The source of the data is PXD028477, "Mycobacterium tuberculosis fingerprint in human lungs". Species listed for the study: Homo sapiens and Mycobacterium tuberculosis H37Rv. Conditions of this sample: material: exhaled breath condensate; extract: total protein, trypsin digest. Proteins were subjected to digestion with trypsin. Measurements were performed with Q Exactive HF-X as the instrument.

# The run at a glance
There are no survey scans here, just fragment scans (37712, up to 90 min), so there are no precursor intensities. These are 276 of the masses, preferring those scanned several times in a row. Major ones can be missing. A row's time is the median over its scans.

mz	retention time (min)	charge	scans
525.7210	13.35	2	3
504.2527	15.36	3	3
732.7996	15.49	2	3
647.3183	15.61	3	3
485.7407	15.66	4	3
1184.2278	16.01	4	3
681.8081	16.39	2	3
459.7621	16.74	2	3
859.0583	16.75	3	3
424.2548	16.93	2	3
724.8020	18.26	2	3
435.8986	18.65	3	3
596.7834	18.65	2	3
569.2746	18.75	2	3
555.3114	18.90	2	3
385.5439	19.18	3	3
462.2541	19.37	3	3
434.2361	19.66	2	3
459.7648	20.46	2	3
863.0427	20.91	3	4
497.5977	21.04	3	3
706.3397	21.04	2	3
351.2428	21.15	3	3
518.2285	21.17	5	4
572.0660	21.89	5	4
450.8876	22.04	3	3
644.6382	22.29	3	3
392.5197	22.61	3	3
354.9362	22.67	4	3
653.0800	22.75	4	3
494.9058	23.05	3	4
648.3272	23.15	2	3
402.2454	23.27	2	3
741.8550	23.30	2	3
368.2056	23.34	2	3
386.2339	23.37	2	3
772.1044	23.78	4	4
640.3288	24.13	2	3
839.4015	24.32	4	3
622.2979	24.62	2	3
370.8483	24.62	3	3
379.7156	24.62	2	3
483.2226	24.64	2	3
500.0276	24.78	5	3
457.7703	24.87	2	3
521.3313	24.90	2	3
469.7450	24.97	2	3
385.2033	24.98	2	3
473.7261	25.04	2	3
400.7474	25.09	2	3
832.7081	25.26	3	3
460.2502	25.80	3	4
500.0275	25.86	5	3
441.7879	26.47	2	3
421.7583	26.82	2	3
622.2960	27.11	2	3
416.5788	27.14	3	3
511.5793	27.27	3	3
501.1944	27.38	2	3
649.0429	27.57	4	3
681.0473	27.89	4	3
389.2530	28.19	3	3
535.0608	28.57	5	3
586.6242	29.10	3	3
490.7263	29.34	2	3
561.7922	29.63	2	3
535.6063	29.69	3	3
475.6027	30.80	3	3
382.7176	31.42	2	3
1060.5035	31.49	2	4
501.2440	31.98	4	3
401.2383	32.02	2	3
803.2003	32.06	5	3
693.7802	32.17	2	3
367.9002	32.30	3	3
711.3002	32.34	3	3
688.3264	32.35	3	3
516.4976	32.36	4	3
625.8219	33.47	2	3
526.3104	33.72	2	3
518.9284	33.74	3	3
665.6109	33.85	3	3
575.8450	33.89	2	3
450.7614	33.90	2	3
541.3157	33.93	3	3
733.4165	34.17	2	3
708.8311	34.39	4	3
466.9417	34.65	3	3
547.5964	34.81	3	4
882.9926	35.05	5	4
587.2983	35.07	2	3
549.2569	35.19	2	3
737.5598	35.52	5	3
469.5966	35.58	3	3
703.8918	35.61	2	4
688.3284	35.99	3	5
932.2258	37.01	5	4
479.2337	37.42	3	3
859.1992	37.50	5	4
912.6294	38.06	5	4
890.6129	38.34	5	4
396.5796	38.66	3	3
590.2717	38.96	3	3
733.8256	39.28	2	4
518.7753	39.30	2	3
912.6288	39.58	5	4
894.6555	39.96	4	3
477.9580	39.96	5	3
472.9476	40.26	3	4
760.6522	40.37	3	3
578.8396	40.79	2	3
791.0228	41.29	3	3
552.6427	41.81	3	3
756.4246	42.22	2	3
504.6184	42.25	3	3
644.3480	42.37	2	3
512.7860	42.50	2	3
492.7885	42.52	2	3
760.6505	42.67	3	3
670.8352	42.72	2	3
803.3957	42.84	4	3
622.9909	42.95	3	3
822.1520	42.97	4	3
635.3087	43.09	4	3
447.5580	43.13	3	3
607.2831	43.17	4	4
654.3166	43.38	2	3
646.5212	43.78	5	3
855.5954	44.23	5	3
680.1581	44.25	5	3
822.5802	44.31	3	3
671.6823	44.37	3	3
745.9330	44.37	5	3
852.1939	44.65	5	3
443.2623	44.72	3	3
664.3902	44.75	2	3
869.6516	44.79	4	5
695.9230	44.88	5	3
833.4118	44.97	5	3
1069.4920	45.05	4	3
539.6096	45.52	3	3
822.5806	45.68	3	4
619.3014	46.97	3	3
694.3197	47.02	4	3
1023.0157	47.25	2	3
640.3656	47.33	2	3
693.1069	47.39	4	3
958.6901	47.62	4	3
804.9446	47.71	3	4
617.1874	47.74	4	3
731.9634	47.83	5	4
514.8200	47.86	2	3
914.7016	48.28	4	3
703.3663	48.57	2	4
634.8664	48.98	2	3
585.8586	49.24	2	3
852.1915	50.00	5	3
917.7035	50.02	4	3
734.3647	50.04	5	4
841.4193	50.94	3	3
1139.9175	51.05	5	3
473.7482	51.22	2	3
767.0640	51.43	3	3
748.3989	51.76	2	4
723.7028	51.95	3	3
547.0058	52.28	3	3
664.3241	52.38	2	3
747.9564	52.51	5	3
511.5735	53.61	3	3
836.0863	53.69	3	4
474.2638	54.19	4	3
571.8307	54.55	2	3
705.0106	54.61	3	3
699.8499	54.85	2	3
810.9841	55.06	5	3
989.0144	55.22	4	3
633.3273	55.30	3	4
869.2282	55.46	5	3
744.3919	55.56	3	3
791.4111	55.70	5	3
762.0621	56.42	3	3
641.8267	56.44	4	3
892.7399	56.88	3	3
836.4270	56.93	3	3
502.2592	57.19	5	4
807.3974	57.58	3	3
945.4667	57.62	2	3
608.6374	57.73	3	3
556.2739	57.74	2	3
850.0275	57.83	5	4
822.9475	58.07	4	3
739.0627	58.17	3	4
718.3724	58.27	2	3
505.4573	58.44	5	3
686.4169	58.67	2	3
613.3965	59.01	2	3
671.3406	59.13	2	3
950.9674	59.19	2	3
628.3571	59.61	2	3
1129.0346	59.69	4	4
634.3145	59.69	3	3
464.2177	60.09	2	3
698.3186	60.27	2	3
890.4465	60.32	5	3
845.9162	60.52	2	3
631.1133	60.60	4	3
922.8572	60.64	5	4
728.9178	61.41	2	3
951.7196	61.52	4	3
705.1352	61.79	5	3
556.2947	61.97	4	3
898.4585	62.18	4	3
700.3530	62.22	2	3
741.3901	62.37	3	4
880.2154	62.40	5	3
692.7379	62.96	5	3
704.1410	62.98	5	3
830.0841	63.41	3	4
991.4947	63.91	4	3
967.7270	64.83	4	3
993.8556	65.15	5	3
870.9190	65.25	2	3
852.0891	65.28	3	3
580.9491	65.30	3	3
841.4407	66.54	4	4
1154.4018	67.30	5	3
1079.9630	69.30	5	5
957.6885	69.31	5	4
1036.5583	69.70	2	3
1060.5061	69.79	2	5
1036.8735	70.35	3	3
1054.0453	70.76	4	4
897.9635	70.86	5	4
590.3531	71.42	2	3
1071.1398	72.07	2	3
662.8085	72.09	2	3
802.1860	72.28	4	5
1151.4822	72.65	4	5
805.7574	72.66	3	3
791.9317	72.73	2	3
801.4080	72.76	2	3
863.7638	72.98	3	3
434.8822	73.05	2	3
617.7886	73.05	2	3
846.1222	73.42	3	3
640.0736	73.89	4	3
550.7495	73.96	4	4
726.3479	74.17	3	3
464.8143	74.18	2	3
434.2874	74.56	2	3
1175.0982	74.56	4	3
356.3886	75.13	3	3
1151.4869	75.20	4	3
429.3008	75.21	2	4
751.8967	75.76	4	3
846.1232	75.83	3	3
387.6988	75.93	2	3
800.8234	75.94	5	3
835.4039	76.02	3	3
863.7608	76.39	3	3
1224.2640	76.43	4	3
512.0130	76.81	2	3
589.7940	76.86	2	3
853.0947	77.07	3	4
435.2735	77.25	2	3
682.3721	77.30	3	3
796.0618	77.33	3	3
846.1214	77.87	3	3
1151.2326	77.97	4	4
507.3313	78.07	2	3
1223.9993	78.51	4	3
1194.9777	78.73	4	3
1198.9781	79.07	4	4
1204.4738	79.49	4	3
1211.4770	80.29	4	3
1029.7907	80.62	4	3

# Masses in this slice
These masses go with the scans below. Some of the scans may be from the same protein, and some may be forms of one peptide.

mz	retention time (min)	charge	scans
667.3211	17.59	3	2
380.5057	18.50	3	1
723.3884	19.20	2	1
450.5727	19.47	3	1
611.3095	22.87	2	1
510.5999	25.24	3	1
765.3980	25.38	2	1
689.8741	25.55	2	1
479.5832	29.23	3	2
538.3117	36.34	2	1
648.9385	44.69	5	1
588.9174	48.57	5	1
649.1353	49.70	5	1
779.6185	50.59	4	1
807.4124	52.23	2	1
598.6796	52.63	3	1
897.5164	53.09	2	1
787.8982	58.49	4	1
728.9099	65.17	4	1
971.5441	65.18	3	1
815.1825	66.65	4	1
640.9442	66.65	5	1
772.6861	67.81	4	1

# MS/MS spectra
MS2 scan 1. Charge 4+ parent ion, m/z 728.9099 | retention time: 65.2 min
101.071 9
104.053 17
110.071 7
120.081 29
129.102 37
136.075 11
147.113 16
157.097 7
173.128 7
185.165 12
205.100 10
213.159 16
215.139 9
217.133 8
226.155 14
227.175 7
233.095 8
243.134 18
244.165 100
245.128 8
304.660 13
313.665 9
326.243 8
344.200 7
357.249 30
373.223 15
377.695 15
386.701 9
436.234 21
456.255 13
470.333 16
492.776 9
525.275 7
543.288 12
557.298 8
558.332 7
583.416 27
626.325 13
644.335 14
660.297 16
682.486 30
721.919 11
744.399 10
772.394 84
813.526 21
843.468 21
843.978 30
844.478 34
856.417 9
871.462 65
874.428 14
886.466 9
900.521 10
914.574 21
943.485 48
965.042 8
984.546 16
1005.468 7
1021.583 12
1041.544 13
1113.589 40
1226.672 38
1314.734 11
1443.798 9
What it could be:
  RVAESTQVLELPFKGDDITMVLILPK (confidence 0.99)
Assigned peaks:
101.071 9 Q immonium
104.053 17 M immonium
110.071 7 none
120.081 29 b2-NH3++
129.102 37 y1-H2O
136.075 11 none
147.113 16 y1
157.097 7 none
173.128 7 none
185.165 12 internal VL-CO
205.100 10 internal TM-CO
213.159 16 internal VL
215.139 9 internal IT
217.133 8 internal PF-CO
226.155 14 y2-H2O
227.175 7 internal LI
233.095 8 internal TM
243.134 18 internal LE
244.165 100 y2
245.128 8 internal PF
304.660 13 none
313.665 9 b6-H2O++
326.243 8 internal VLI
344.200 7 internal MVL
357.249 30 y3
373.223 15 internal PFK
377.695 15 b7-H2O++
386.701 9 b7++
436.234 21 b8++
456.255 13 b4
470.333 16 y4
492.776 9 b9++
525.275 7 b5-H2O
543.288 12 b5
557.298 8 b10++
558.332 7 none
583.416 27 y5
626.325 13 b6-H2O
644.335 14 b6
660.297 16 internal PFKGDD
682.486 30 y6
721.919 11 y13++
744.399 10 a7
772.394 84 b7
813.526 21 y7
843.468 21 a8
843.978 30 y15++
844.478 34 y15++ M+1
856.417 9 none
871.462 65 b8
874.428 14 none
886.466 9 none
900.521 10 y16++
914.574 21 y8
943.485 48 b17++
965.042 8 y17++
984.546 16 b9
1005.468 7 none
1021.583 12 y18++
1041.544 13 b19-H2O++
1113.589 40 b10
1226.672 38 b11
1314.734 11 y12
1443.798 9 none

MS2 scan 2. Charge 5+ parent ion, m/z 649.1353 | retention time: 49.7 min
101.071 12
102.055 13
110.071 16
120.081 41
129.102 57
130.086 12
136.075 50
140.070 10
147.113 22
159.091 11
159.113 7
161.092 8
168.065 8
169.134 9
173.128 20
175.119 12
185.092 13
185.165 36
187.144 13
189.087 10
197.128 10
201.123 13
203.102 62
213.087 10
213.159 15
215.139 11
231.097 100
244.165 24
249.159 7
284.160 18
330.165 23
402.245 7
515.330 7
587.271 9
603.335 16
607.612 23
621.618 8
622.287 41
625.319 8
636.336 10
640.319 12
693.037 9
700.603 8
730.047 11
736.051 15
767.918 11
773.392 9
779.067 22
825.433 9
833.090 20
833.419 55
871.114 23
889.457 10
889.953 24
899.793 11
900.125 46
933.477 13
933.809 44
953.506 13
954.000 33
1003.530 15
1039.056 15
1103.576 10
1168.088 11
What it could be:
  TEVLTSLYEEAVKEDN[+0.9840]TIHWTRPQKPR (confidence 0.90)
Assigned peaks:
101.071 12 Q immonium
102.055 13 E immonium
110.071 16 H immonium
120.081 41 none
129.102 57 none
130.086 12 none
136.075 50 Y immonium
140.070 10 none
147.113 22 none
159.091 11 W immonium
159.113 7 none
161.092 8 internal TS-CO
168.065 8 none
169.134 9 none
173.128 20 internal SL-CO
175.119 12 y1
185.092 13 none
185.165 36 internal VL-CO
187.144 13 internal LT-CO
189.087 10 internal TS
197.128 10 internal LT-H2O
201.123 13 internal SL
203.102 62 a2
213.087 10 b2-H2O
213.159 15 internal VL
215.139 11 internal LT
231.097 100 b2
244.165 24 none
249.159 7 none
284.160 18 none
330.165 23 b3
402.245 7 none
515.330 7 none
587.271 9 none
603.335 16 y9++
607.612 23 none
621.618 8 none
622.287 41 none
625.319 8 none
636.336 10 y15+++
640.319 12 none
693.037 9 y17+++
700.603 8 none
730.047 11 none
736.051 15 y18+++
767.918 11 y12++
773.392 9 none
779.067 22 y19+++
825.433 9 y13++
833.090 20 none
833.419 55 y20+++
871.114 23 y21+++
889.457 10 b8-H2O
889.953 24 y14++
899.793 11 none
900.125 46 y22+++
933.477 13 none
933.809 44 y23+++
953.506 13 none
954.000 33 y15++
1003.530 15 y16++
1039.056 15 y17++
1103.576 10 y18++
1168.088 11 y19++

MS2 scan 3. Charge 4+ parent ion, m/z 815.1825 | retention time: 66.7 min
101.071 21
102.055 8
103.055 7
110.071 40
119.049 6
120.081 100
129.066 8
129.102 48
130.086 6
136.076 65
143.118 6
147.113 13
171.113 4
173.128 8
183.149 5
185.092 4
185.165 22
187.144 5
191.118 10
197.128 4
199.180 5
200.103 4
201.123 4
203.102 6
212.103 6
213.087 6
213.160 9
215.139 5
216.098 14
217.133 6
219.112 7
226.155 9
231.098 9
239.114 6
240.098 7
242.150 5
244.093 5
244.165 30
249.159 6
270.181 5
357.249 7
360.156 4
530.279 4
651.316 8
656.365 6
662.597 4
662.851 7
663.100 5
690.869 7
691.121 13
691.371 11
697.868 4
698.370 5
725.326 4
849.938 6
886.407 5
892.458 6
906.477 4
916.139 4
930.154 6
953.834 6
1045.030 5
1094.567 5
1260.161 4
What it could be:
  VLDPNTVFALVNYISFKGKWEK[+57.0215]PFEMK (confidence 0.10)
  VLDPNTVFALVNYISFK[+57.0215]GKWEKPFEMK (confidence 0.10)
  VLDPNTVFALVNYISFKGK[+57.0215]WEKPFEMK (confidence 0.10)
Localization is not certain.
Assigned peaks (first sequence):
101.071 21 none
102.055 8 E immonium
103.055 7 none
110.071 40 none
119.049 6 none
120.081 100 F immonium
129.066 8 none
129.102 48 y1-H2O
130.086 6 y1-NH3
136.076 65 Y immonium
143.118 6 none
147.113 13 y1
171.113 4 none
173.128 8 none
183.149 5 none
185.092 4 none
185.165 22 a2
187.144 5 none
191.118 10 none
197.128 4 none
199.180 5 none
200.103 4 none
201.123 4 none
203.102 6 none
212.103 6 none
213.087 6 none
213.160 9 b2
215.139 5 none
216.098 14 none
217.133 6 none
219.112 7 none
226.155 9 none
231.098 9 none
239.114 6 none
240.098 7 none
242.150 5 none
244.093 5 none
244.165 30 none
249.159 6 none
270.181 5 none
357.249 7 none
360.156 4 none
530.279 4 none
651.316 8 y5
656.365 6 none
662.597 4 none
662.851 7 none
663.100 5 none
690.869 7 none
691.121 13 none
691.371 11 none
697.868 4 none
698.370 5 none
725.326 4 none
849.938 6 y13++
886.407 5 none
892.458 6 none
906.477 4 y14++
916.139 4 none
930.154 6 none
953.834 6 none
1045.030 5 y16++
1094.567 5 y17++
1260.161 4 y20++

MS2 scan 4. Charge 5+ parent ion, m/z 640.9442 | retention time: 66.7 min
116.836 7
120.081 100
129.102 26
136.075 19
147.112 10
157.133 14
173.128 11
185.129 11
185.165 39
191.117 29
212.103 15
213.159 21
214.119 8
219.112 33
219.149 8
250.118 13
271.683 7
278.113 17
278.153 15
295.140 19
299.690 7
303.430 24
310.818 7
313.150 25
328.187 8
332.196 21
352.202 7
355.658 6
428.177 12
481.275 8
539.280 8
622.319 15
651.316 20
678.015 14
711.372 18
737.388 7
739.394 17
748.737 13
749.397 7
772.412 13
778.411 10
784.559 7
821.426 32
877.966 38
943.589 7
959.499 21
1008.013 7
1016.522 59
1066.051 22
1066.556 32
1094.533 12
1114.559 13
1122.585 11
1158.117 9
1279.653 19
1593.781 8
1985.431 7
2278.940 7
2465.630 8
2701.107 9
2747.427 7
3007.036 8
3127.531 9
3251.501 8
What it could be:
  VLDPNTVFALVNYISFKGKWEKPFEMK (confidence 0.99)
Assigned peaks:
116.836 7 none
120.081 100 F immonium
129.102 26 y1-H2O
136.075 19 Y immonium
147.112 10 y1
157.133 14 internal AL-CO
173.128 11 none
185.129 11 internal AL
185.165 39 a2
191.117 29 internal FA-CO
212.103 15 internal PN
213.159 21 b2
214.119 8 internal VN
219.112 33 internal FA
219.149 8 none
250.118 13 internal NY-CO
271.683 7 none
278.113 17 internal NY
278.153 15 y2
295.140 19 internal PNT-H2O
299.690 7 none
303.430 24 none
310.818 7 none
313.150 25 internal PNT
328.187 8 b3
332.196 21 internal FAL
352.202 7 none
355.658 6 none
428.177 12 internal DPNT
481.275 8 none
539.280 8 b5
622.319 15 b6-H2O
651.316 20 y5
678.015 14 y16+++
711.372 18 none
737.388 7 none
739.394 17 b7
748.737 13 y18+++
749.397 7 none
772.412 13 y19+++
778.411 10 none
784.559 7 none
821.426 32 y13++
877.966 38 y14++
943.589 7 none
959.499 21 y15++
1008.013 7 y16-NH3++
1016.522 59 y16++
1066.051 22 y17++
1066.556 32 y17++ M+1
1094.533 12 y8
1114.559 13 none
1122.585 11 y18++
1158.117 9 y19++
1279.653 19 y10
1593.781 8 none
1985.431 7 none
2278.940 7 none
2465.630 8 none
2701.107 9 none
2747.427 7 none
3007.036 8 none
3127.531 9 none
3251.501 8 none

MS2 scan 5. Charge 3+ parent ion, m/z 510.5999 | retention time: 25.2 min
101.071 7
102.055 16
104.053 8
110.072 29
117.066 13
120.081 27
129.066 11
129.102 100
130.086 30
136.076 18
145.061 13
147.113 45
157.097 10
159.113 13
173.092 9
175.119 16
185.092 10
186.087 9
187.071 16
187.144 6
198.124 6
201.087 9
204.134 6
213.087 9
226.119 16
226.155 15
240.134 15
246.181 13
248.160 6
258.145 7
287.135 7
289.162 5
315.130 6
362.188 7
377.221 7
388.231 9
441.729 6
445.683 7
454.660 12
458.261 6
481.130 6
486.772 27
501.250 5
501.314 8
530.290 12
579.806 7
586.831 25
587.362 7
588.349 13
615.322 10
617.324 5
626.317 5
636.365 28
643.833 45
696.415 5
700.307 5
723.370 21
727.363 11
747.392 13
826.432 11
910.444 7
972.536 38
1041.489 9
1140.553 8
What it could be:
  GSVGAGEPKC[+57.0215]PLMVK (confidence 0.99)
Assigned peaks:
101.071 7 none
102.055 16 E immonium
104.053 8 M immonium
110.072 29 none
117.066 13 a2
120.081 27 none
129.066 11 none
129.102 100 y1-H2O
130.086 30 y1-NH3
136.076 18 none
145.061 13 b2
147.113 45 y1
157.097 10 none
159.113 13 none
173.092 9 none
175.119 16 none
185.092 10 none
186.087 9 internal GAG
187.071 16 none
187.144 6 none
198.124 6 none
201.087 9 none
204.134 6 none
213.087 9 none
226.119 16 b3-H2O
226.155 15 none
240.134 15 none
246.181 13 y2
248.160 6 none
258.145 7 none
287.135 7 none
289.162 5 none
315.130 6 internal GAGE
362.188 7 none
377.221 7 y3
388.231 9 none
441.729 6 none
445.683 7 none
454.660 12 none
458.261 6 none
481.130 6 none
486.772 27 y8++
501.250 5 none
501.314 8 none
530.290 12 none
579.806 7 y10++
586.831 25 none
587.362 7 y5
588.349 13 none
615.322 10 y11++
617.324 5 none
626.317 5 none
636.365 28 none
643.833 45 y12++
696.415 5 none
700.307 5 none
723.370 21 none
727.363 11 internal PKC[+57.0215]PLM
747.392 13 y6
826.432 11 none
910.444 7 none
972.536 38 y8
1041.489 9 none
1140.553 8 none

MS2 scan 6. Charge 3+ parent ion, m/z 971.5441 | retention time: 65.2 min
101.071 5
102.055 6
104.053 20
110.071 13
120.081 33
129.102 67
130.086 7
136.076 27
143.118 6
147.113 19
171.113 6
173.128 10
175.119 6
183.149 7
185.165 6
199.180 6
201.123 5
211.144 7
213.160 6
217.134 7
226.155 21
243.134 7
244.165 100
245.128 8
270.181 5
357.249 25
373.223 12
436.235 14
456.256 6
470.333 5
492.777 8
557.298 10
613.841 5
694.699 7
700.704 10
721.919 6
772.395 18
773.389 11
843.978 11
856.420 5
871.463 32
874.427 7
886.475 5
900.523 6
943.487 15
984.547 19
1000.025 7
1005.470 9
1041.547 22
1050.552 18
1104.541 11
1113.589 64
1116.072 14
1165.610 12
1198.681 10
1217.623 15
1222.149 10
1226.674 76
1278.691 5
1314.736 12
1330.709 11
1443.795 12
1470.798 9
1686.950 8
Same neutral mass as scan 1, in a different charge state and at about the same time. Recurring here: scan 1's y1, y2, y3, y4, y12, y13++, y15++ and y16++.
What it could be:
  RVAESTQVLELPFKGDDITMVLILPK (confidence 0.99)
Assigned peaks:
101.071 5 Q immonium
102.055 6 E immonium
104.053 20 M immonium
110.071 13 none
120.081 33 b2-NH3++
129.102 67 y1-H2O
130.086 7 y1-NH3
136.076 27 none
143.118 6 internal VA-CO
147.113 19 y1
171.113 6 internal VA
173.128 10 none
175.119 6 none
183.149 7 internal LP-CO
185.165 6 internal VL-CO
199.180 6 none
201.123 5 none
211.144 7 internal LP
213.160 6 internal VL
217.134 7 internal PF-CO
226.155 21 y2-H2O
243.134 7 internal LE
244.165 100 y2
245.128 8 internal PF
270.181 5 none
357.249 25 y3
373.223 12 internal PFK
436.235 14 b8++
456.256 6 b4
470.333 5 y4
492.777 8 b9++
557.298 10 b10++
613.841 5 b11++
694.699 7 none
700.704 10 none
721.919 6 y13++
772.395 18 b7
773.389 11 none
843.978 11 y15++
856.420 5 none
871.463 32 b8
874.427 7 none
886.475 5 none
900.523 6 y16++
943.487 15 b17++
984.547 19 b9
1000.025 7 b18++
1005.470 9 none
1041.547 22 b19-H2O++
1050.552 18 b19++
1104.541 11 none
1113.589 64 b10
1116.072 14 b20++
1165.610 12 b21++
1198.681 10 a11
1217.623 15 none
1222.149 10 b22++
1226.674 76 b11
1278.691 5 b23++
1314.736 12 y12
1330.709 11 none
1443.795 12 none
1470.798 9 b13
1686.950 8 y15

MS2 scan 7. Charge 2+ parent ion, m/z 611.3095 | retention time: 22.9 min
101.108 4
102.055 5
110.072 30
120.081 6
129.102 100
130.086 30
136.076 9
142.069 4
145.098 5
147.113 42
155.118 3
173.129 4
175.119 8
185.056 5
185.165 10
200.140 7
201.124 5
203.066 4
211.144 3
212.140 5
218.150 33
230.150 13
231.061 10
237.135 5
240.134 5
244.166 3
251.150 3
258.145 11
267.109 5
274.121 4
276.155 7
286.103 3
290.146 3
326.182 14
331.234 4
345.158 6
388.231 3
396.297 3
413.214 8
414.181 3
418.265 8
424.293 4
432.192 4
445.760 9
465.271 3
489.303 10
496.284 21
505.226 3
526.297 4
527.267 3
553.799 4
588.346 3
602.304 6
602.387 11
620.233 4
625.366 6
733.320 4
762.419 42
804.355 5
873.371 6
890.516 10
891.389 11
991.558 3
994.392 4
What it could be:
  DDTKC[+57.0215]LASIAK (confidence 0.99)
Assigned peaks:
101.108 4 K immonium
102.055 5 none
110.072 30 none
120.081 6 none
129.102 100 y1-H2O
130.086 30 y1-NH3
136.076 9 none
142.069 4 none
145.098 5 none
147.113 42 y1
155.118 3 none
173.129 4 none
175.119 8 none
185.056 5 none
185.165 10 none
200.140 7 y2-H2O
201.124 5 y2-NH3
203.066 4 a2
211.144 3 none
212.140 5 internal TK-H2O
218.150 33 y2
230.150 13 internal TK
231.061 10 b2
237.135 5 none
240.134 5 none
244.166 3 none
251.150 3 none
258.145 11 none
267.109 5 none
274.121 4 internal C[+57.0215]L
276.155 7 none
286.103 3 none
290.146 3 none
326.182 14 none
331.234 4 y3
345.158 6 internal C[+57.0215]LA
388.231 3 none
396.297 3 none
413.214 8 none
414.181 3 none
418.265 8 y4
424.293 4 none
432.192 4 internal C[+57.0215]LAS
445.760 9 y8++
465.271 3 none
489.303 10 y5
496.284 21 y9++
505.226 3 none
526.297 4 none
527.267 3 none
553.799 4 y10++
588.346 3 none
602.304 6 parent-H2O++
602.387 11 y6
620.233 4 b5
625.366 6 none
733.320 4 b6
762.419 42 y7
804.355 5 b7
873.371 6 b8-H2O
890.516 10 y8
891.389 11 b8
991.558 3 y9
994.392 4 none

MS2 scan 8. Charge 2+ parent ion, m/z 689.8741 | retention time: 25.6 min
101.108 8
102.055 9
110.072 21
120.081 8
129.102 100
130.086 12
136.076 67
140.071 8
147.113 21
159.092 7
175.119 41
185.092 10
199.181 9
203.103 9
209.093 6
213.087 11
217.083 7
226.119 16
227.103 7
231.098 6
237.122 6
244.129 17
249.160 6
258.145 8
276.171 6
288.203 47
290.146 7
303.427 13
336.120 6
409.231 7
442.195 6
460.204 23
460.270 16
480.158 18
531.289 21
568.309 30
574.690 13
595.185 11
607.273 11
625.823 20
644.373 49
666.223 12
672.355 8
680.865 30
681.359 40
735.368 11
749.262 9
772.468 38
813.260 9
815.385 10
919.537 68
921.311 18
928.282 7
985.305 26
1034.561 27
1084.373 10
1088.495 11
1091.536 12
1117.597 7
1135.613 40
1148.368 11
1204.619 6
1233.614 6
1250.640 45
What it could be:
  KDTDFKLNELR (confidence 0.90)
Assigned peaks:
101.108 8 a1
102.055 9 E immonium
110.072 21 none
120.081 8 F immonium
129.102 100 none
130.086 12 none
136.076 67 none
140.071 8 none
147.113 21 none
159.092 7 none
175.119 41 y1
185.092 10 none
199.181 9 none
203.103 9 none
209.093 6 none
213.087 11 none
217.083 7 internal DT
226.119 16 b2-H2O
227.103 7 b2-NH3
231.098 6 none
237.122 6 none
244.129 17 b2
249.160 6 none
258.145 8 none
276.171 6 internal FK
288.203 47 y2
290.146 7 none
303.427 13 none
336.120 6 none
409.231 7 none
442.195 6 b4-H2O
460.204 23 b4
460.270 16 y7++
480.158 18 none
531.289 21 y4
568.309 30 y9++
574.690 13 none
595.185 11 none
607.273 11 b5
625.823 20 y10++
644.373 49 y5
666.223 12 none
672.355 8 none
680.865 30 parent-H2O++
681.359 40 parent-NH3++
735.368 11 b6
749.262 9 none
772.468 38 y6
813.260 9 none
815.385 10 none
919.537 68 y7
921.311 18 none
928.282 7 none
985.305 26 none
1034.561 27 y8
1084.373 10 none
1088.495 11 none
1091.536 12 b9
1117.597 7 y9-H2O
1135.613 40 y9
1148.368 11 none
1204.619 6 b10
1233.614 6 y10-NH3
1250.640 45 y10

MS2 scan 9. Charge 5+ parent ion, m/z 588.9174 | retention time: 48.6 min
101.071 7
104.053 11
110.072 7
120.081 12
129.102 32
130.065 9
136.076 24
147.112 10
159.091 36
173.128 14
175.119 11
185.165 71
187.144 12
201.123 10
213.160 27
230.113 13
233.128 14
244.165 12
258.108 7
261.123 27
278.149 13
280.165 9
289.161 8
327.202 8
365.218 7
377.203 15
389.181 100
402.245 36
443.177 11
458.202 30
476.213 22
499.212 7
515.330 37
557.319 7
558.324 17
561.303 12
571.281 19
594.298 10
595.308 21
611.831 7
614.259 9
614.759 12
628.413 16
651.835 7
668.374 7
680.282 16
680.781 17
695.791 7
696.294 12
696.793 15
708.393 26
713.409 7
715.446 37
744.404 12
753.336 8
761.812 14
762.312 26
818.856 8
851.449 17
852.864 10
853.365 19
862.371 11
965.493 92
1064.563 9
What it could be:
  EALKLKEGAHYLVWGVSSDLWGEKPK (confidence 0.60)
Assigned peaks:
101.071 7 none
104.053 11 none
110.072 7 H immonium
120.081 12 none
129.102 32 y1-H2O
130.065 9 none
136.076 24 Y immonium
147.112 10 y1
159.091 36 W immonium
173.128 14 none
175.119 11 none
185.165 71 none
187.144 12 none
201.123 10 none
213.160 27 none
230.113 13 none
233.128 14 none
244.165 12 y2
258.108 7 none
261.123 27 none
278.149 13 none
280.165 9 none
289.161 8 none
327.202 8 none
365.218 7 none
377.203 15 none
389.181 100 none
402.245 36 none
443.177 11 none
458.202 30 none
476.213 22 none
499.212 7 none
515.330 37 none
557.319 7 none
558.324 17 y5
561.303 12 none
571.281 19 none
594.298 10 none
595.308 21 none
611.831 7 b11-H2O++
614.259 9 none
614.759 12 none
628.413 16 none
651.835 7 y12++
668.374 7 b12-H2O++
680.282 16 none
680.781 17 none
695.791 7 none
696.294 12 none
696.793 15 none
708.393 26 none
713.409 7 none
715.446 37 none
744.404 12 y6
753.336 8 none
761.812 14 none
762.312 26 none
818.856 8 none
851.449 17 none
852.864 10 none
853.365 19 none
862.371 11 none
965.493 92 none
1064.563 9 none

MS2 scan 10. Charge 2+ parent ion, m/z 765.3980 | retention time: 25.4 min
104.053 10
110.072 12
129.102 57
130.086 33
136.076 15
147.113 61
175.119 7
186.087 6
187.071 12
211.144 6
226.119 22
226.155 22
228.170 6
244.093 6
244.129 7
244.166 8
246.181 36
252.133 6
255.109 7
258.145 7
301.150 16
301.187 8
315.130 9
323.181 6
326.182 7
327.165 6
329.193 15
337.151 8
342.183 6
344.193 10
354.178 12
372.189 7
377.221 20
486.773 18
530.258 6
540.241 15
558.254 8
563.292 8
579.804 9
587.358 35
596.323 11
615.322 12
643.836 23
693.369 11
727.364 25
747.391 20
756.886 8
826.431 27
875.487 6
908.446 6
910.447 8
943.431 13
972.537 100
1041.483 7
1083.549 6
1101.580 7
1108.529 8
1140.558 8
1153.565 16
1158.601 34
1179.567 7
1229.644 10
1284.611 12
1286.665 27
Same neutral mass as scan 5, at another charge and at about the same time. The peaks in common include that scan's y3, y5, y6, y8, y8++, y10++, y11++ and y12++.
What it could be:
  GSVGAGEPKC[+57.0215]PLMVK (confidence 0.99)
Assigned peaks:
104.053 10 M immonium
110.072 12 none
129.102 57 y1-H2O
130.086 33 y1-NH3
136.076 15 none
147.113 61 y1
175.119 7 none
186.087 6 internal GAG
187.071 12 internal GE
211.144 6 internal PL
226.119 22 b3-H2O
226.155 22 internal PK
228.170 6 y2-H2O
244.093 6 none
244.129 7 b3
244.166 8 none
246.181 36 y2
252.133 6 none
255.109 7 none
258.145 7 none
301.150 16 b4
301.187 8 none
315.130 9 internal GAGE
323.181 6 none
326.182 7 none
327.165 6 none
329.193 15 none
337.151 8 none
342.183 6 internal PLM
344.193 10 a5
354.178 12 b5-H2O
372.189 7 b5
377.221 20 y3
486.773 18 y8++
530.258 6 a7
540.241 15 b7-H2O
558.254 8 b7
563.292 8 none
579.804 9 y10++
587.358 35 y5
596.323 11 internal PKC[+57.0215]PL
615.322 12 y11++
643.836 23 y12++
693.369 11 y13++
727.364 25 internal PKC[+57.0215]PLM
747.391 20 y6
756.886 8 parent-NH3++
826.431 27 none
875.487 6 y7
908.446 6 none
910.447 8 none
943.431 13 b10
972.537 100 y8
1041.483 7 none
1083.549 6 none
1101.580 7 y9
1108.529 8 none
1140.558 8 none
1153.565 16 b12
1158.601 34 y10
1179.567 7 none
1229.644 10 y11
1284.611 12 b13
1286.665 27 y12

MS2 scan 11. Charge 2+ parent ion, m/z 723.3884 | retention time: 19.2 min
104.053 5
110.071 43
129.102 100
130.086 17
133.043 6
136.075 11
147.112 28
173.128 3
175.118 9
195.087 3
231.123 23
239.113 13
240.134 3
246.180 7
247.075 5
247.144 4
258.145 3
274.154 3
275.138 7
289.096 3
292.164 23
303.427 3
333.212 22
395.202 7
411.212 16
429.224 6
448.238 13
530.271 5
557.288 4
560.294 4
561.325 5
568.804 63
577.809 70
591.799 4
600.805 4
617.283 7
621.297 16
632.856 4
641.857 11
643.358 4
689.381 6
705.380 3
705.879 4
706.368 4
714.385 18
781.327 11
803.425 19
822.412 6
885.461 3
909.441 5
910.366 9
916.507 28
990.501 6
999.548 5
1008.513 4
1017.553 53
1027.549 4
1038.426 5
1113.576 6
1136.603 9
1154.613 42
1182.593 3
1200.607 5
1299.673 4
What it could be:
  YKHTLNQIDSVK (confidence 0.99)
Assigned peaks:
104.053 5 none
110.071 43 H immonium
129.102 100 y1-H2O
130.086 17 y1-NH3
133.043 6 none
136.075 11 Y immonium
147.112 28 y1
173.128 3 none
175.118 9 none
195.087 3 none
231.123 23 none
239.113 13 internal HT
240.134 3 none
246.180 7 y2
247.075 5 none
247.144 4 none
258.145 3 none
274.154 3 b2-H2O
275.138 7 b2-NH3
289.096 3 none
292.164 23 b2
303.427 3 none
333.212 22 y3
395.202 7 none
411.212 16 b3-H2O
429.224 6 b3
448.238 13 y4
530.271 5 b4
557.288 4 b9++
560.294 4 none
561.325 5 y5
568.804 63 y10-H2O++
577.809 70 y10++
591.799 4 b10-H2O++
600.805 4 b10++
617.283 7 none
621.297 16 none
632.856 4 y11-H2O++
641.857 11 y11++
643.358 4 b5
689.381 6 y6
705.380 3 none
705.879 4 none
706.368 4 none
714.385 18 parent-H2O++
781.327 11 none
803.425 19 y7
822.412 6 none
885.461 3 b7
909.441 5 none
910.366 9 none
916.507 28 y8
990.501 6 none
999.548 5 y9-H2O
1008.513 4 none
1017.553 53 y9
1027.549 4 none
1038.426 5 none
1113.576 6 b9
1136.603 9 y10-H2O
1154.613 42 y10
1182.593 3 b10-H2O
1200.607 5 b10
1299.673 4 b11

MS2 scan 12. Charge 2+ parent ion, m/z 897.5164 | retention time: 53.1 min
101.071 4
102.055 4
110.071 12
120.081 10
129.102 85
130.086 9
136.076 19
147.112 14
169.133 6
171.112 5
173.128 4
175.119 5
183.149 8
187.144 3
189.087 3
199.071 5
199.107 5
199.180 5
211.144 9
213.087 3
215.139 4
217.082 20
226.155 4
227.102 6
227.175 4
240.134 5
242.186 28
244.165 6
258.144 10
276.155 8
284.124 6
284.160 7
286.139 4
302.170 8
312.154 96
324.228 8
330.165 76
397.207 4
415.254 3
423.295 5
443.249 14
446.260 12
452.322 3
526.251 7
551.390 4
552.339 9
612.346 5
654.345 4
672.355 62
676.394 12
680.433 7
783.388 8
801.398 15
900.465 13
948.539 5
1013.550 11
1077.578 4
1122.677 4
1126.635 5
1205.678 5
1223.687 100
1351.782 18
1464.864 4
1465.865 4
What it could be:
  DTIIKPLLVEPEGLEK (confidence 0.99)
Assigned peaks:
101.071 4 none
102.055 4 E immonium
110.071 12 none
120.081 10 none
129.102 85 y1-H2O
130.086 9 y1-NH3
136.076 19 none
147.112 14 y1
169.133 6 none
171.112 5 internal GL
173.128 4 none
175.119 5 none
183.149 8 internal PL-CO
187.144 3 internal TI-CO
189.087 3 a2
199.071 5 b2-H2O
199.107 5 internal EP-CO
199.180 5 internal II-CO
211.144 9 internal PL
213.087 3 none
215.139 4 internal TI
217.082 20 b2
226.155 4 internal KP
227.102 6 internal EP
227.175 4 internal II
240.134 5 none
242.186 28 internal IK
244.165 6 none
258.144 10 y2-H2O
276.155 8 y2
284.124 6 internal PEG
284.160 7 none
286.139 4 none
302.170 8 a3
312.154 96 b3-H2O
324.228 8 internal PLL
330.165 76 b3
397.207 4 internal PEGL
415.254 3 a4
423.295 5 internal PLLV
443.249 14 b4
446.260 12 y4
452.322 3 internal IIKP
526.251 7 internal PEGLE
551.390 4 none
552.339 9 internal PLLVE
612.346 5 y11++
654.345 4 y6-H2O
672.355 62 y6
676.394 12 y12++
680.433 7 none
783.388 8 y7-H2O
801.398 15 y7
900.465 13 y8
948.539 5 none
1013.550 11 y9
1077.578 4 none
1122.677 4 b10
1126.635 5 y10
1205.678 5 y11-H2O
1223.687 100 y11
1351.782 18 y12
1464.864 4 y13
1465.865 4 y13 M+1

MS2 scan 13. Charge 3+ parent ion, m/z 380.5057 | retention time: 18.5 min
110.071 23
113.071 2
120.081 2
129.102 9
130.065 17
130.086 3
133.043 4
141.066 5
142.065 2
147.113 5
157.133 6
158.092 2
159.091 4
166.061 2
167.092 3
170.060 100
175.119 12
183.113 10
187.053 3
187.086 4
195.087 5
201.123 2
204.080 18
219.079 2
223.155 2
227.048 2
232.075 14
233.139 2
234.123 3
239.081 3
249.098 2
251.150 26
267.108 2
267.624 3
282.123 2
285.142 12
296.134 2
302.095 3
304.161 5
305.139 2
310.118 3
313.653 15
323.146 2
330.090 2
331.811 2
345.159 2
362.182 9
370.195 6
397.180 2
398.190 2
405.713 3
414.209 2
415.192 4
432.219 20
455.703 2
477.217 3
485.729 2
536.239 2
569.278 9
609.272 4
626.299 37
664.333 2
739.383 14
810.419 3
What it could be: not identified

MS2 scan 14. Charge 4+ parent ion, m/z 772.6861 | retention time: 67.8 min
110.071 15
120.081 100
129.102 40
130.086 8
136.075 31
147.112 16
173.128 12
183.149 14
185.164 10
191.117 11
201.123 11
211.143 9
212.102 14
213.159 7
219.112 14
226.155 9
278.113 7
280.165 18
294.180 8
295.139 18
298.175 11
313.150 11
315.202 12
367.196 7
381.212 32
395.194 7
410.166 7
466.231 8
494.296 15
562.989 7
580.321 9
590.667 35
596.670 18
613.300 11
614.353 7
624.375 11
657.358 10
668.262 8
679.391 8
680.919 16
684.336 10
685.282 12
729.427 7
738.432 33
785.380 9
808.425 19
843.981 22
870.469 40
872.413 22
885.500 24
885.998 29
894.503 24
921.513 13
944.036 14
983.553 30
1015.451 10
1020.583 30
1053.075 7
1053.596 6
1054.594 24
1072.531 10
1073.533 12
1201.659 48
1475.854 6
What it could be:
  GSHGKIVELVKVLDPNTVFALVNYISFK (confidence 0.99)
Assigned peaks:
110.071 15 H immonium
120.081 100 F immonium
129.102 40 y1-H2O
130.086 8 y1-NH3
136.075 31 Y immonium
147.112 16 y1
173.128 12 internal TV-CO
183.149 14 none
185.164 10 internal IV-CO
191.117 11 internal FA-CO
201.123 11 internal TV
211.143 9 none
212.102 14 internal PN
213.159 7 internal IV
219.112 14 internal FA
226.155 9 none
278.113 7 internal NY
280.165 18 none
294.180 8 y2
295.139 18 internal PNT-H2O
298.175 11 none
313.150 11 internal PNT
315.202 12 none
367.196 7 none
381.212 32 y3
395.194 7 none
410.166 7 none
466.231 8 none
494.296 15 y4
562.989 7 b16+++
580.321 9 b6
590.667 35 none
596.670 18 b17+++
613.300 11 none
614.353 7 none
624.375 11 b12++
657.358 10 y5
668.262 8 none
679.391 8 b7
680.919 16 b13++
684.336 10 none
685.282 12 none
729.427 7 b14-H2O++
738.432 33 b14++
785.380 9 none
808.425 19 b8
843.981 22 b16++
870.469 40 y7
872.413 22 none
885.500 24 b17-H2O++
885.998 29 b17-H2O++ M+1
894.503 24 b17++
921.513 13 b9
944.036 14 b18++
983.553 30 y8
1015.451 10 none
1020.583 30 b10
1053.075 7 none
1053.596 6 none
1054.594 24 y9
1072.531 10 none
1073.533 12 none
1201.659 48 y10
1475.854 6 b14

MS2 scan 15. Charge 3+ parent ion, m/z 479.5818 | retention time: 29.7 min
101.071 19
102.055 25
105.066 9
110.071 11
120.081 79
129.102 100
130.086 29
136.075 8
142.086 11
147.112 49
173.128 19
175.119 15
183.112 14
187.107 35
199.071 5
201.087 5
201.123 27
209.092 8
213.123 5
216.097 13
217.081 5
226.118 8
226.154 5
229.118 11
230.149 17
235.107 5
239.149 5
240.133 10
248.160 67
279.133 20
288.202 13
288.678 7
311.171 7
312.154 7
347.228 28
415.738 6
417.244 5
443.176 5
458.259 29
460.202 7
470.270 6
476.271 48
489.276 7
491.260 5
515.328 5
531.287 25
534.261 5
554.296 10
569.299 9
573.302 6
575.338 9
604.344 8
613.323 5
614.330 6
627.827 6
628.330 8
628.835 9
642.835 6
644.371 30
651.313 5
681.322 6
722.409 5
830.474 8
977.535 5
Compared with scan 8, this peptide measures about 57.99 Da heavier. Shared peaks include that scan's b4, y1, y2, y4 and y5. Shifted by that mass, divided by the ion's charge: that scan's y6 to 830.47, y7 to 977.54, y7++ to 489.28.
What it could be:
  KDTDFK[+58.0055]LNELR (confidence 0.75)
Assigned peaks:
101.071 19 none
102.055 25 E immonium
105.066 9 none
110.071 11 none
120.081 79 F immonium
129.102 100 none
130.086 29 none
136.075 8 none
142.086 11 none
147.112 49 none
173.128 19 none
175.119 15 y1
183.112 14 none
187.107 35 none
199.071 5 none
201.087 5 none
201.123 27 none
209.092 8 none
213.123 5 none
216.097 13 none
217.081 5 none
226.118 8 b2-H2O
226.154 5 none
229.118 11 none
230.149 17 none
235.107 5 none
239.149 5 none
240.133 10 none
248.160 67 none
279.133 20 none
288.202 13 y2
288.678 7 none
311.171 7 none
312.154 7 none
347.228 28 none
415.738 6 y6++
417.244 5 y3
443.176 5 b4-NH3
458.259 29 none
460.202 7 b4
470.270 6 none
476.271 48 none
489.276 7 y7++
491.260 5 none
515.328 5 none
531.287 25 y4
534.261 5 none
554.296 10 none
569.299 9 none
573.302 6 none
575.338 9 none
604.344 8 none
613.323 5 none
614.330 6 none
627.827 6 none
628.330 8 none
628.835 9 none
642.835 6 none
644.371 30 y5
651.313 5 none
681.322 6 none
722.409 5 none
830.474 8 y6
977.535 5 y7

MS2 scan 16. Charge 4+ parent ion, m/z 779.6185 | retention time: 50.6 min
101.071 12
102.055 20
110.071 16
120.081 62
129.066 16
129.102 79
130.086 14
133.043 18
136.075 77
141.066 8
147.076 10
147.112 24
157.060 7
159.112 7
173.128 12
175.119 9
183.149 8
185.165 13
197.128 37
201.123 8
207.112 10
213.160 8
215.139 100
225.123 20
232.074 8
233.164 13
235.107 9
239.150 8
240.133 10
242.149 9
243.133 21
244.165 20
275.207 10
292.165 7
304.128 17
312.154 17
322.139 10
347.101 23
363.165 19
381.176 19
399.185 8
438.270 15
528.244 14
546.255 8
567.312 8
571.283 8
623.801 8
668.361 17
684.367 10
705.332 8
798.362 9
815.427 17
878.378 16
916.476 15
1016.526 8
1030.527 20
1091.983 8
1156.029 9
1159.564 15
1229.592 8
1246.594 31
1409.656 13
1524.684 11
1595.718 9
What it could be:
  ELSSFIQKGQELC[+57.0215]ADYSENTFTEYKK (confidence 0.99)
Assigned peaks:
101.071 12 Q immonium
102.055 20 a1
110.071 16 none
120.081 62 F immonium
129.066 16 none
129.102 79 y1-H2O
130.086 14 y1-NH3
133.043 18 C(cam) immonium
136.075 77 Y immonium
141.066 8 none
147.076 10 none
147.112 24 y1
157.060 7 none
159.112 7 none
173.128 12 internal LS-CO
175.119 9 none
183.149 8 none
185.165 13 none
197.128 37 none
201.123 8 internal LS
207.112 10 internal SF-CO
213.160 8 none
215.139 100 a2
225.123 20 b2-H2O
232.074 8 internal C[+57.0215]A
233.164 13 none
235.107 9 internal SF
239.150 8 none
240.133 10 none
242.149 9 internal IQ
243.133 21 b2
244.165 20 none
275.207 10 y2
292.165 7 internal YK
304.128 17 internal SSF-H2O
312.154 17 b3-H2O
322.139 10 internal SSF
347.101 23 internal C[+57.0215]AD
363.165 19 internal NTF
381.176 19 none
399.185 8 b4-H2O
438.270 15 y3
528.244 14 none
546.255 8 b5-H2O
567.312 8 y4
571.283 8 y9-H2O++
623.801 8 y10++
668.361 17 y5
684.367 10 none
705.332 8 y11++
798.362 9 y13++
815.427 17 y6
878.378 16 y14++
916.476 15 y7
1016.526 8 none
1030.527 20 y8
1091.983 8 y18++
1156.029 9 y19++
1159.564 15 y9
1229.592 8 none
1246.594 31 y10
1409.656 13 y11
1524.684 11 y12
1595.718 9 y13

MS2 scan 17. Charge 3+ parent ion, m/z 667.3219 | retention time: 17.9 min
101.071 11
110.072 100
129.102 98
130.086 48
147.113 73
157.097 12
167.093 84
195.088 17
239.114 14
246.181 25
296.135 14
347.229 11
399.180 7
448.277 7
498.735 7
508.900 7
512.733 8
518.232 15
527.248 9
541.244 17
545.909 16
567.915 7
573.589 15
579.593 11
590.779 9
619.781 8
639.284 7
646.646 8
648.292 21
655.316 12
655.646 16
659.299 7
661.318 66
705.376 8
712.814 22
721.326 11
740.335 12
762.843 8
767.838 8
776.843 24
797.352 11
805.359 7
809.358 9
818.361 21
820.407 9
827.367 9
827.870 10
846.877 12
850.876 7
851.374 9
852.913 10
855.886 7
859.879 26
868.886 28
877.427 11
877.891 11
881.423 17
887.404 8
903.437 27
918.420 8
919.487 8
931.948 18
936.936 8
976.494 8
What it could be:
  HTTERDFH[+57.0215]VDEQTTVK (confidence 0.40)
  H[+57.0215]TTERDFHVDEQTTVK (confidence 0.25)
Localization is not certain.
Assigned peaks (first sequence):
101.071 11 Q immonium
110.072 100 H immonium
129.102 98 y1-H2O
130.086 48 y1-NH3
147.113 73 y1
157.097 12 none
167.093 84 none
195.088 17 none
239.114 14 b2
246.181 25 y2
296.135 14 none
347.229 11 y3
399.180 7 none
448.277 7 y4
498.735 7 none
508.900 7 none
512.733 8 none
518.232 15 none
527.248 9 none
541.244 17 b8++
545.909 16 none
567.915 7 none
573.589 15 none
579.593 11 none
590.779 9 b9++
619.781 8 none
639.284 7 b10-H2O++
646.646 8 none
648.292 21 b10++
655.316 12 none
655.646 16 none
659.299 7 none
661.318 66 parent-H2O+++
705.376 8 y6
712.814 22 b11++
721.326 11 none
740.335 12 b6
762.843 8 none
767.838 8 b12-H2O++
776.843 24 b12++
797.352 11 none
805.359 7 none
809.358 9 none
818.361 21 b13-H2O++
820.407 9 y7
827.367 9 b13++
827.870 10 b13++ M+1
846.877 12 none
850.876 7 none
851.374 9 none
852.913 10 none
855.886 7 none
859.879 26 none
868.886 28 b14-H2O++
877.427 11 none
877.891 11 b14++
881.423 17 y14++
887.404 8 b7
903.437 27 none
918.420 8 b15-H2O++
919.487 8 none
931.948 18 y15++
936.936 8 none
976.494 8 none

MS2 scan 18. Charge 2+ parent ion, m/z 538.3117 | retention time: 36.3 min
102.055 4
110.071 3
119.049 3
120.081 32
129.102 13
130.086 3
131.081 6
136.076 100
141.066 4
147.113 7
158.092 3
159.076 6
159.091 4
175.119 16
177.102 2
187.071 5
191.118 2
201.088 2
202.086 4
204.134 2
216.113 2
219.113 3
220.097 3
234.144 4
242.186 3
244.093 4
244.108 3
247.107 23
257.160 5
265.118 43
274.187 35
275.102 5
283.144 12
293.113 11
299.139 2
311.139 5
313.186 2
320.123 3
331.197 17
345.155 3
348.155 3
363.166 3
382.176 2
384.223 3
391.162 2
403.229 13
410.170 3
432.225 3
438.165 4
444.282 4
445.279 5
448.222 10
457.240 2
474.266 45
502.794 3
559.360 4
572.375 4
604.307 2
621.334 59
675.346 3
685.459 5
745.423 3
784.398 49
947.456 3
What it could be:
  ADGFLKIPSK (confidence 0.99)
Assigned peaks:
102.055 4 none
110.071 3 none
119.049 3 none
120.081 32 F immonium
129.102 13 y1-H2O
130.086 3 y1-NH3
131.081 6 none
136.076 100 none
141.066 4 none
147.113 7 y1
158.092 3 none
159.076 6 a2
159.091 4 none
175.119 16 none
177.102 2 none
187.071 5 b2
191.118 2 none
201.088 2 none
202.086 4 none
204.134 2 none
216.113 2 none
219.113 3 none
220.097 3 none
234.144 4 y2
242.186 3 none
244.093 4 b3
244.108 3 none
247.107 23 none
257.160 5 none
265.118 43 none
274.187 35 none
275.102 5 none
283.144 12 none
293.113 11 none
299.139 2 none
311.139 5 none
313.186 2 y3-H2O
320.123 3 none
331.197 17 y3
345.155 3 none
348.155 3 none
363.166 3 a4
382.176 2 none
384.223 3 none
391.162 2 b4
403.229 13 none
410.170 3 none
432.225 3 none
438.165 4 none
444.282 4 y4
445.279 5 y8++
448.222 10 none
457.240 2 none
474.266 45 none
502.794 3 y9++
559.360 4 none
572.375 4 y5
604.307 2 none
621.334 59 none
675.346 3 none
685.459 5 y6
745.423 3 b7
784.398 49 none
947.456 3 none

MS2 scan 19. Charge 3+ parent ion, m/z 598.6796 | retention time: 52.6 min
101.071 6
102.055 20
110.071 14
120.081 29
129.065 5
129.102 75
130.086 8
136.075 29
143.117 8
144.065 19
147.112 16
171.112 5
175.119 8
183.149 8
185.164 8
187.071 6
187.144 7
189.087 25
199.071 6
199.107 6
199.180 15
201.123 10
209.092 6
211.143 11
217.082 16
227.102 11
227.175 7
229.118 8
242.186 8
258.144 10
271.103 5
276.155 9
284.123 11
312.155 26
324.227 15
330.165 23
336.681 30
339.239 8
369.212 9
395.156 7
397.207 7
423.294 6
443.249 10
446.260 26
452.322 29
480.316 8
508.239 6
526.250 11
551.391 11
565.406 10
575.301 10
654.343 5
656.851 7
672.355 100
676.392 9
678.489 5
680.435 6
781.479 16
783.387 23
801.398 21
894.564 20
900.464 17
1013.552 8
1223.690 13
Same neutral mass as scan 12, in a different charge state and at about the same time. Recurring here: scan 12's y2, y4, y6, y7, y8, y9, y11 and y12++.
What it could be:
  DTIIKPLLVEPEGLEK (confidence 0.99)
Assigned peaks:
101.071 6 none
102.055 20 E immonium
110.071 14 none
120.081 29 none
129.065 5 none
129.102 75 y1-H2O
130.086 8 y1-NH3
136.075 29 none
143.117 8 internal GL-CO
144.065 19 none
147.112 16 y1
171.112 5 internal GL
175.119 8 none
183.149 8 internal PL-CO
185.164 8 none
187.071 6 internal EG
187.144 7 none
189.087 25 a2
199.071 6 b2-H2O
199.107 6 internal EP-CO
199.180 15 internal II-CO
201.123 10 internal VE-CO
209.092 6 internal EP-H2O
211.143 11 internal PL
217.082 16 b2
227.102 11 internal EP
227.175 7 internal II
229.118 8 internal VE
242.186 8 internal IK
258.144 10 y2-H2O
271.103 5 none
276.155 9 y2
284.123 11 internal PEG
312.155 26 b3-H2O
324.227 15 internal PLL
330.165 23 b3
336.681 30 y6++
339.239 8 internal IKP
369.212 9 none
395.156 7 none
397.207 7 internal PEGL
423.294 6 internal PLLV
443.249 10 b4
446.260 26 y4
452.322 29 internal IIKP
480.316 8 none
508.239 6 none
526.250 11 internal PEGLE
551.391 11 none
565.406 10 none
575.301 10 y5
654.343 5 y6-H2O
656.851 7 none
672.355 100 y6
676.392 9 y12++
678.489 5 none
680.435 6 none
781.479 16 b7
783.387 23 y7-H2O
801.398 21 y7
894.564 20 b8
900.464 17 y8
1013.552 8 y9
1223.690 13 y11

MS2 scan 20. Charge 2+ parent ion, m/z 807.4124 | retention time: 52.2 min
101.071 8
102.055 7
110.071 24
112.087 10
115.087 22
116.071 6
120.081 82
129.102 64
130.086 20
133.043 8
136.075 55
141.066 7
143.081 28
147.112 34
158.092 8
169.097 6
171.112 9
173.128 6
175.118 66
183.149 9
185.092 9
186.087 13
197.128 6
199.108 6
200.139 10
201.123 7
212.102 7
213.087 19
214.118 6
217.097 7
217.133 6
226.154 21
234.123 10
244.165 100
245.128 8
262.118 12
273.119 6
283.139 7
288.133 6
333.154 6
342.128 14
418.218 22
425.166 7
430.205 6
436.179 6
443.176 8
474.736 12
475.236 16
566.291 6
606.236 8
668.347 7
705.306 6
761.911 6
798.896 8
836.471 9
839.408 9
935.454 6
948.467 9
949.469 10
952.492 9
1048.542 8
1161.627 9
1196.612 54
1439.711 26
What it could be:
  FNRPFLC[+57.0215]ILYDR (confidence 0.99)
Assigned peaks:
101.071 8 none
102.055 7 none
110.071 24 none
112.087 10 R-NH3 immonium
115.087 22 none
116.071 6 none
120.081 82 F immonium
129.102 64 none
130.086 20 none
133.043 8 C(cam) immonium
136.075 55 Y immonium
141.066 7 none
143.081 28 none
147.112 34 none
158.092 8 y1-NH3
169.097 6 none
171.112 9 none
173.128 6 none
175.118 66 y1
183.149 9 none
185.092 9 none
186.087 13 none
197.128 6 none
199.108 6 none
200.139 10 none
201.123 7 none
212.102 7 none
213.087 19 none
214.118 6 none
217.097 7 none
217.133 6 none
226.154 21 none
234.123 10 a2
244.165 100 none
245.128 8 none
262.118 12 b2
273.119 6 y2-NH3
283.139 7 none
288.133 6 none
333.154 6 none
342.128 14 none
418.218 22 b3
425.166 7 none
430.205 6 none
436.179 6 y3-NH3
443.176 8 none
474.736 12 none
475.236 16 none
566.291 6 y4
606.236 8 none
668.347 7 y10-NH3++
705.306 6 none
761.911 6 none
798.896 8 parent-NH3++
836.471 9 none
839.408 9 y6
935.454 6 b7
948.467 9 none
949.469 10 none
952.492 9 y7
1048.542 8 b8
1161.627 9 b9
1196.612 54 y9
1439.711 26 b11

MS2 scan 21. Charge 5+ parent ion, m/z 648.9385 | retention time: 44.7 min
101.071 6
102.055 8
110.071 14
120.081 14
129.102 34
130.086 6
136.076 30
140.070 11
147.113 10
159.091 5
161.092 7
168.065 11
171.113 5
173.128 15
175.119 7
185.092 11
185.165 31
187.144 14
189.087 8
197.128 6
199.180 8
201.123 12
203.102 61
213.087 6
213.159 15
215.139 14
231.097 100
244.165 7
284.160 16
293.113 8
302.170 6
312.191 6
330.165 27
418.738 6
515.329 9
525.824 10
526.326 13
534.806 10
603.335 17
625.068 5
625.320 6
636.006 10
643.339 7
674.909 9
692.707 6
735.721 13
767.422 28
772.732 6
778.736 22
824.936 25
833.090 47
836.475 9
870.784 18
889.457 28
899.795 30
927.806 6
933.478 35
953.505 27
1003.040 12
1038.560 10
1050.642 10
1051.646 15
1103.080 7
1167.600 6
Compared with scan 2, this peptide measures about 0.98 Da lighter. Recurring here: that scan's b2, b3, y1 and y9++. Moved by the same mass, divided by the ion's charge: scan 2's y12++ to 767.42, y13++ to 824.94, y14++ to 889.46, y15++ to 953.51, y15+++ to 636.01.
What it could be:
  TEVLTSLYEEAVKEDNTIHWTRPQKPR (confidence 0.99)
Assigned peaks:
101.071 6 Q immonium
102.055 8 E immonium
110.071 14 H immonium
120.081 14 none
129.102 34 none
130.086 6 none
136.076 30 Y immonium
140.070 11 none
147.113 10 none
159.091 5 W immonium
161.092 7 internal TS-CO
168.065 11 none
171.113 5 internal AV
173.128 15 internal SL-CO
175.119 7 y1
185.092 11 none
185.165 31 internal VL-CO
187.144 14 internal LT-CO
189.087 8 internal TS
197.128 6 internal LT-H2O
199.180 8 none
201.123 12 internal SL
203.102 61 a2
213.087 6 b2-H2O
213.159 15 internal VL
215.139 14 internal LT
231.097 100 b2
244.165 7 none
284.160 16 none
293.113 8 internal YE
302.170 6 a3
312.191 6 none
330.165 27 b3
418.738 6 none
515.329 9 none
525.824 10 none
526.326 13 none
534.806 10 y8++
603.335 17 y9++
625.068 5 none
625.320 6 none
636.006 10 y15+++
643.339 7 none
674.909 9 none
692.707 6 y17+++
735.721 13 y18+++
767.422 28 y12++
772.732 6 none
778.736 22 y19+++
824.936 25 y13++
833.090 47 y20+++
836.475 9 none
870.784 18 y21+++
889.457 28 y14++
899.795 30 y22+++
927.806 6 none
933.478 35 y23+++
953.505 27 y15++
1003.040 12 y16++
1038.560 10 y17++
1050.642 10 none
1051.646 15 none
1103.080 7 y18++
1167.600 6 y19++

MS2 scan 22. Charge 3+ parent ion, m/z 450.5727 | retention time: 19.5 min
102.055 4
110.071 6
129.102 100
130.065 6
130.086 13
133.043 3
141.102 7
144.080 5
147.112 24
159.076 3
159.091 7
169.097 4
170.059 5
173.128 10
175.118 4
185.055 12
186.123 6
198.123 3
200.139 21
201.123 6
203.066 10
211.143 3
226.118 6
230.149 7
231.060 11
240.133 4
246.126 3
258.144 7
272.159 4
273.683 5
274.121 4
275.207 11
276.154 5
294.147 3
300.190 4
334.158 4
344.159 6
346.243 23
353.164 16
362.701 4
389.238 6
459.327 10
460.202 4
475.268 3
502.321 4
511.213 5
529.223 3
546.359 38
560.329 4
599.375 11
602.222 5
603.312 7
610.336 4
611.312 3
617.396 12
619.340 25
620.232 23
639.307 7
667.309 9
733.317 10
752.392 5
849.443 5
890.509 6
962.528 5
Compared with scan 7, the neutral mass is about 128.09 Da heavier. The peaks in common include that scan's b2, b5, b6 and y1. Moved by the same mass: that scan's y2 to 346.24 (y3 here), y3 to 459.33 (y4 here), y4 to 546.36 (y5 here), y5 to 617.40 (y6 here), y7 to 890.51 (y8 here).
What it could be:
  DDTKC[+57.0215]LASIAKK (confidence 0.99)
Assigned peaks:
102.055 4 none
110.071 6 none
129.102 100 y1-H2O
130.065 6 none
130.086 13 y1-NH3
133.043 3 C(cam) immonium
141.102 7 none
144.080 5 none
147.112 24 y1
159.076 3 none
159.091 7 none
169.097 4 none
170.059 5 none
173.128 10 none
175.118 4 none
185.055 12 none
186.123 6 none
198.123 3 none
200.139 21 none
201.123 6 none
203.066 10 a2
211.143 3 none
226.118 6 none
230.149 7 none
231.060 11 b2
240.133 4 none
246.126 3 none
258.144 7 none
272.159 4 internal LAS
273.683 5 y5++
274.121 4 none
275.207 11 y2
276.154 5 none
294.147 3 none
300.190 4 none
334.158 4 none
344.159 6 none
346.243 23 y3
353.164 16 none
362.701 4 none
389.238 6 none
459.327 10 y4
460.202 4 b4
475.268 3 none
502.321 4 none
511.213 5 none
529.223 3 none
546.359 38 y5
560.329 4 y10++
599.375 11 none
602.222 5 b5-H2O
603.312 7 none
610.336 4 none
611.312 3 none
617.396 12 y6
619.340 25 none
620.232 23 b5
639.307 7 none
667.309 9 none
733.317 10 b6
752.392 5 none
849.443 5 none
890.509 6 y8
962.528 5 none

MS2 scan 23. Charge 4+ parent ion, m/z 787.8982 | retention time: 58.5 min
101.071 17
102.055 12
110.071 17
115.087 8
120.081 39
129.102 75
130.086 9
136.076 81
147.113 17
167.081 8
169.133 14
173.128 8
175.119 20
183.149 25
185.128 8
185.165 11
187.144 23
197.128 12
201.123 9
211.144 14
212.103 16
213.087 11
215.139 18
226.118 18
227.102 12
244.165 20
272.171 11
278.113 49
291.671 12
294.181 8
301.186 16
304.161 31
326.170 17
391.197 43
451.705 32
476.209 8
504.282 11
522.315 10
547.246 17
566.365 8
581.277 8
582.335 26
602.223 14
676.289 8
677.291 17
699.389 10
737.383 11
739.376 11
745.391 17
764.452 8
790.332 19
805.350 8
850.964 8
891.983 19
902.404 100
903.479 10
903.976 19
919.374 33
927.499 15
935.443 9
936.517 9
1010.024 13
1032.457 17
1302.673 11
What it could be:
  YNILPKKDEFPFALEVQTLPQTC[+57.0215]DGPK (confidence 0.90)
Assigned peaks:
101.071 17 Q immonium
102.055 12 E immonium
110.071 17 none
115.087 8 none
120.081 39 F immonium
129.102 75 y1-H2O
130.086 9 y1-NH3
136.076 81 Y immonium
147.113 17 y1
167.081 8 none
169.133 14 none
173.128 8 none
175.119 20 none
183.149 25 none
185.128 8 none
185.165 11 none
187.144 23 none
197.128 12 none
201.123 9 none
211.144 14 none
212.103 16 none
213.087 11 none
215.139 18 none
226.118 18 none
227.102 12 none
244.165 20 y2
272.171 11 none
278.113 49 b2
291.671 12 none
294.181 8 none
301.186 16 y3
304.161 31 none
326.170 17 none
391.197 43 b3
451.705 32 y8++
476.209 8 none
504.282 11 b4
522.315 10 none
547.246 17 none
566.365 8 none
581.277 8 none
582.335 26 none
602.223 14 internal PQTC[+57.0215]D
676.289 8 none
677.291 17 y6
699.389 10 none
737.383 11 none
739.376 11 none
745.391 17 internal PKKDEF
764.452 8 none
790.332 19 none
805.350 8 y7
850.964 8 none
891.983 19 none
902.404 100 y8
903.479 10 b15++
903.976 19 b15++ M+1
919.374 33 none
927.499 15 none
935.443 9 none
936.517 9 none
1010.024 13 none
1032.457 17 none
1302.673 11 none
Likely also present: TILQM[+15.9949]SLDHHIVTPLTAMVIENEAGDER (4+), giving y1 (175.12) | b2 (215.14) | y2 (304.16) | y4 (476.21) | y5 (547.25) | y6 (676.29) | y7 (790.33) | y8 (919.37) | y9 (1032.46)

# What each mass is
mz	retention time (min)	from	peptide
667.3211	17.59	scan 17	HTTERDFH[+57.0215]VDEQTTVK (only a guess)
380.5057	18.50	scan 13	unknown
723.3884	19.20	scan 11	YKHTLNQIDSVK
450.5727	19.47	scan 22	DDTKC[+57.0215]LASIAKK
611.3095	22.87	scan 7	DDTKC[+57.0215]LASIAK
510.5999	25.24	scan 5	GSVGAGEPKC[+57.0215]PLMVK
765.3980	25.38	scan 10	GSVGAGEPKC[+57.0215]PLMVK
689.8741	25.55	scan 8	KDTDFKLNELR
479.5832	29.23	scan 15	KDTDFK[+58.0055]LNELR (uncertain)
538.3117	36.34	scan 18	ADGFLKIPSK
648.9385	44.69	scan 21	TEVLTSLYEEAVKEDNTIHWTRPQKPR
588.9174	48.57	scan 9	EALKLKEGAHYLVWGVSSDLWGEKPK (uncertain)
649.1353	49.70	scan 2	TEVLTSLYEEAVKEDN[+0.9840]TIHWTRPQKPR
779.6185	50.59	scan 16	ELSSFIQKGQELC[+57.0215]ADYSENTFTEYKK
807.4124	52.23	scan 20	FNRPFLC[+57.0215]ILYDR
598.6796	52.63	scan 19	DTIIKPLLVEPEGLEK
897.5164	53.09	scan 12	DTIIKPLLVEPEGLEK
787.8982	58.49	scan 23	YNILPKKDEFPFALEVQTLPQTC[+57.0215]DGPK
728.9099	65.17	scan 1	RVAESTQVLELPFKGDDITMVLILPK
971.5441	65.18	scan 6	RVAESTQVLELPFKGDDITMVLILPK
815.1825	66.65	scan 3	VLDPNTVFALVNYISFKGKWEK[+57.0215]PFEMK (only a guess)
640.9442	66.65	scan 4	VLDPNTVFALVNYISFKGKWEKPFEMK
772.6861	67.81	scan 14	GSHGKIVELVKVLDPNTVFALVNYISFK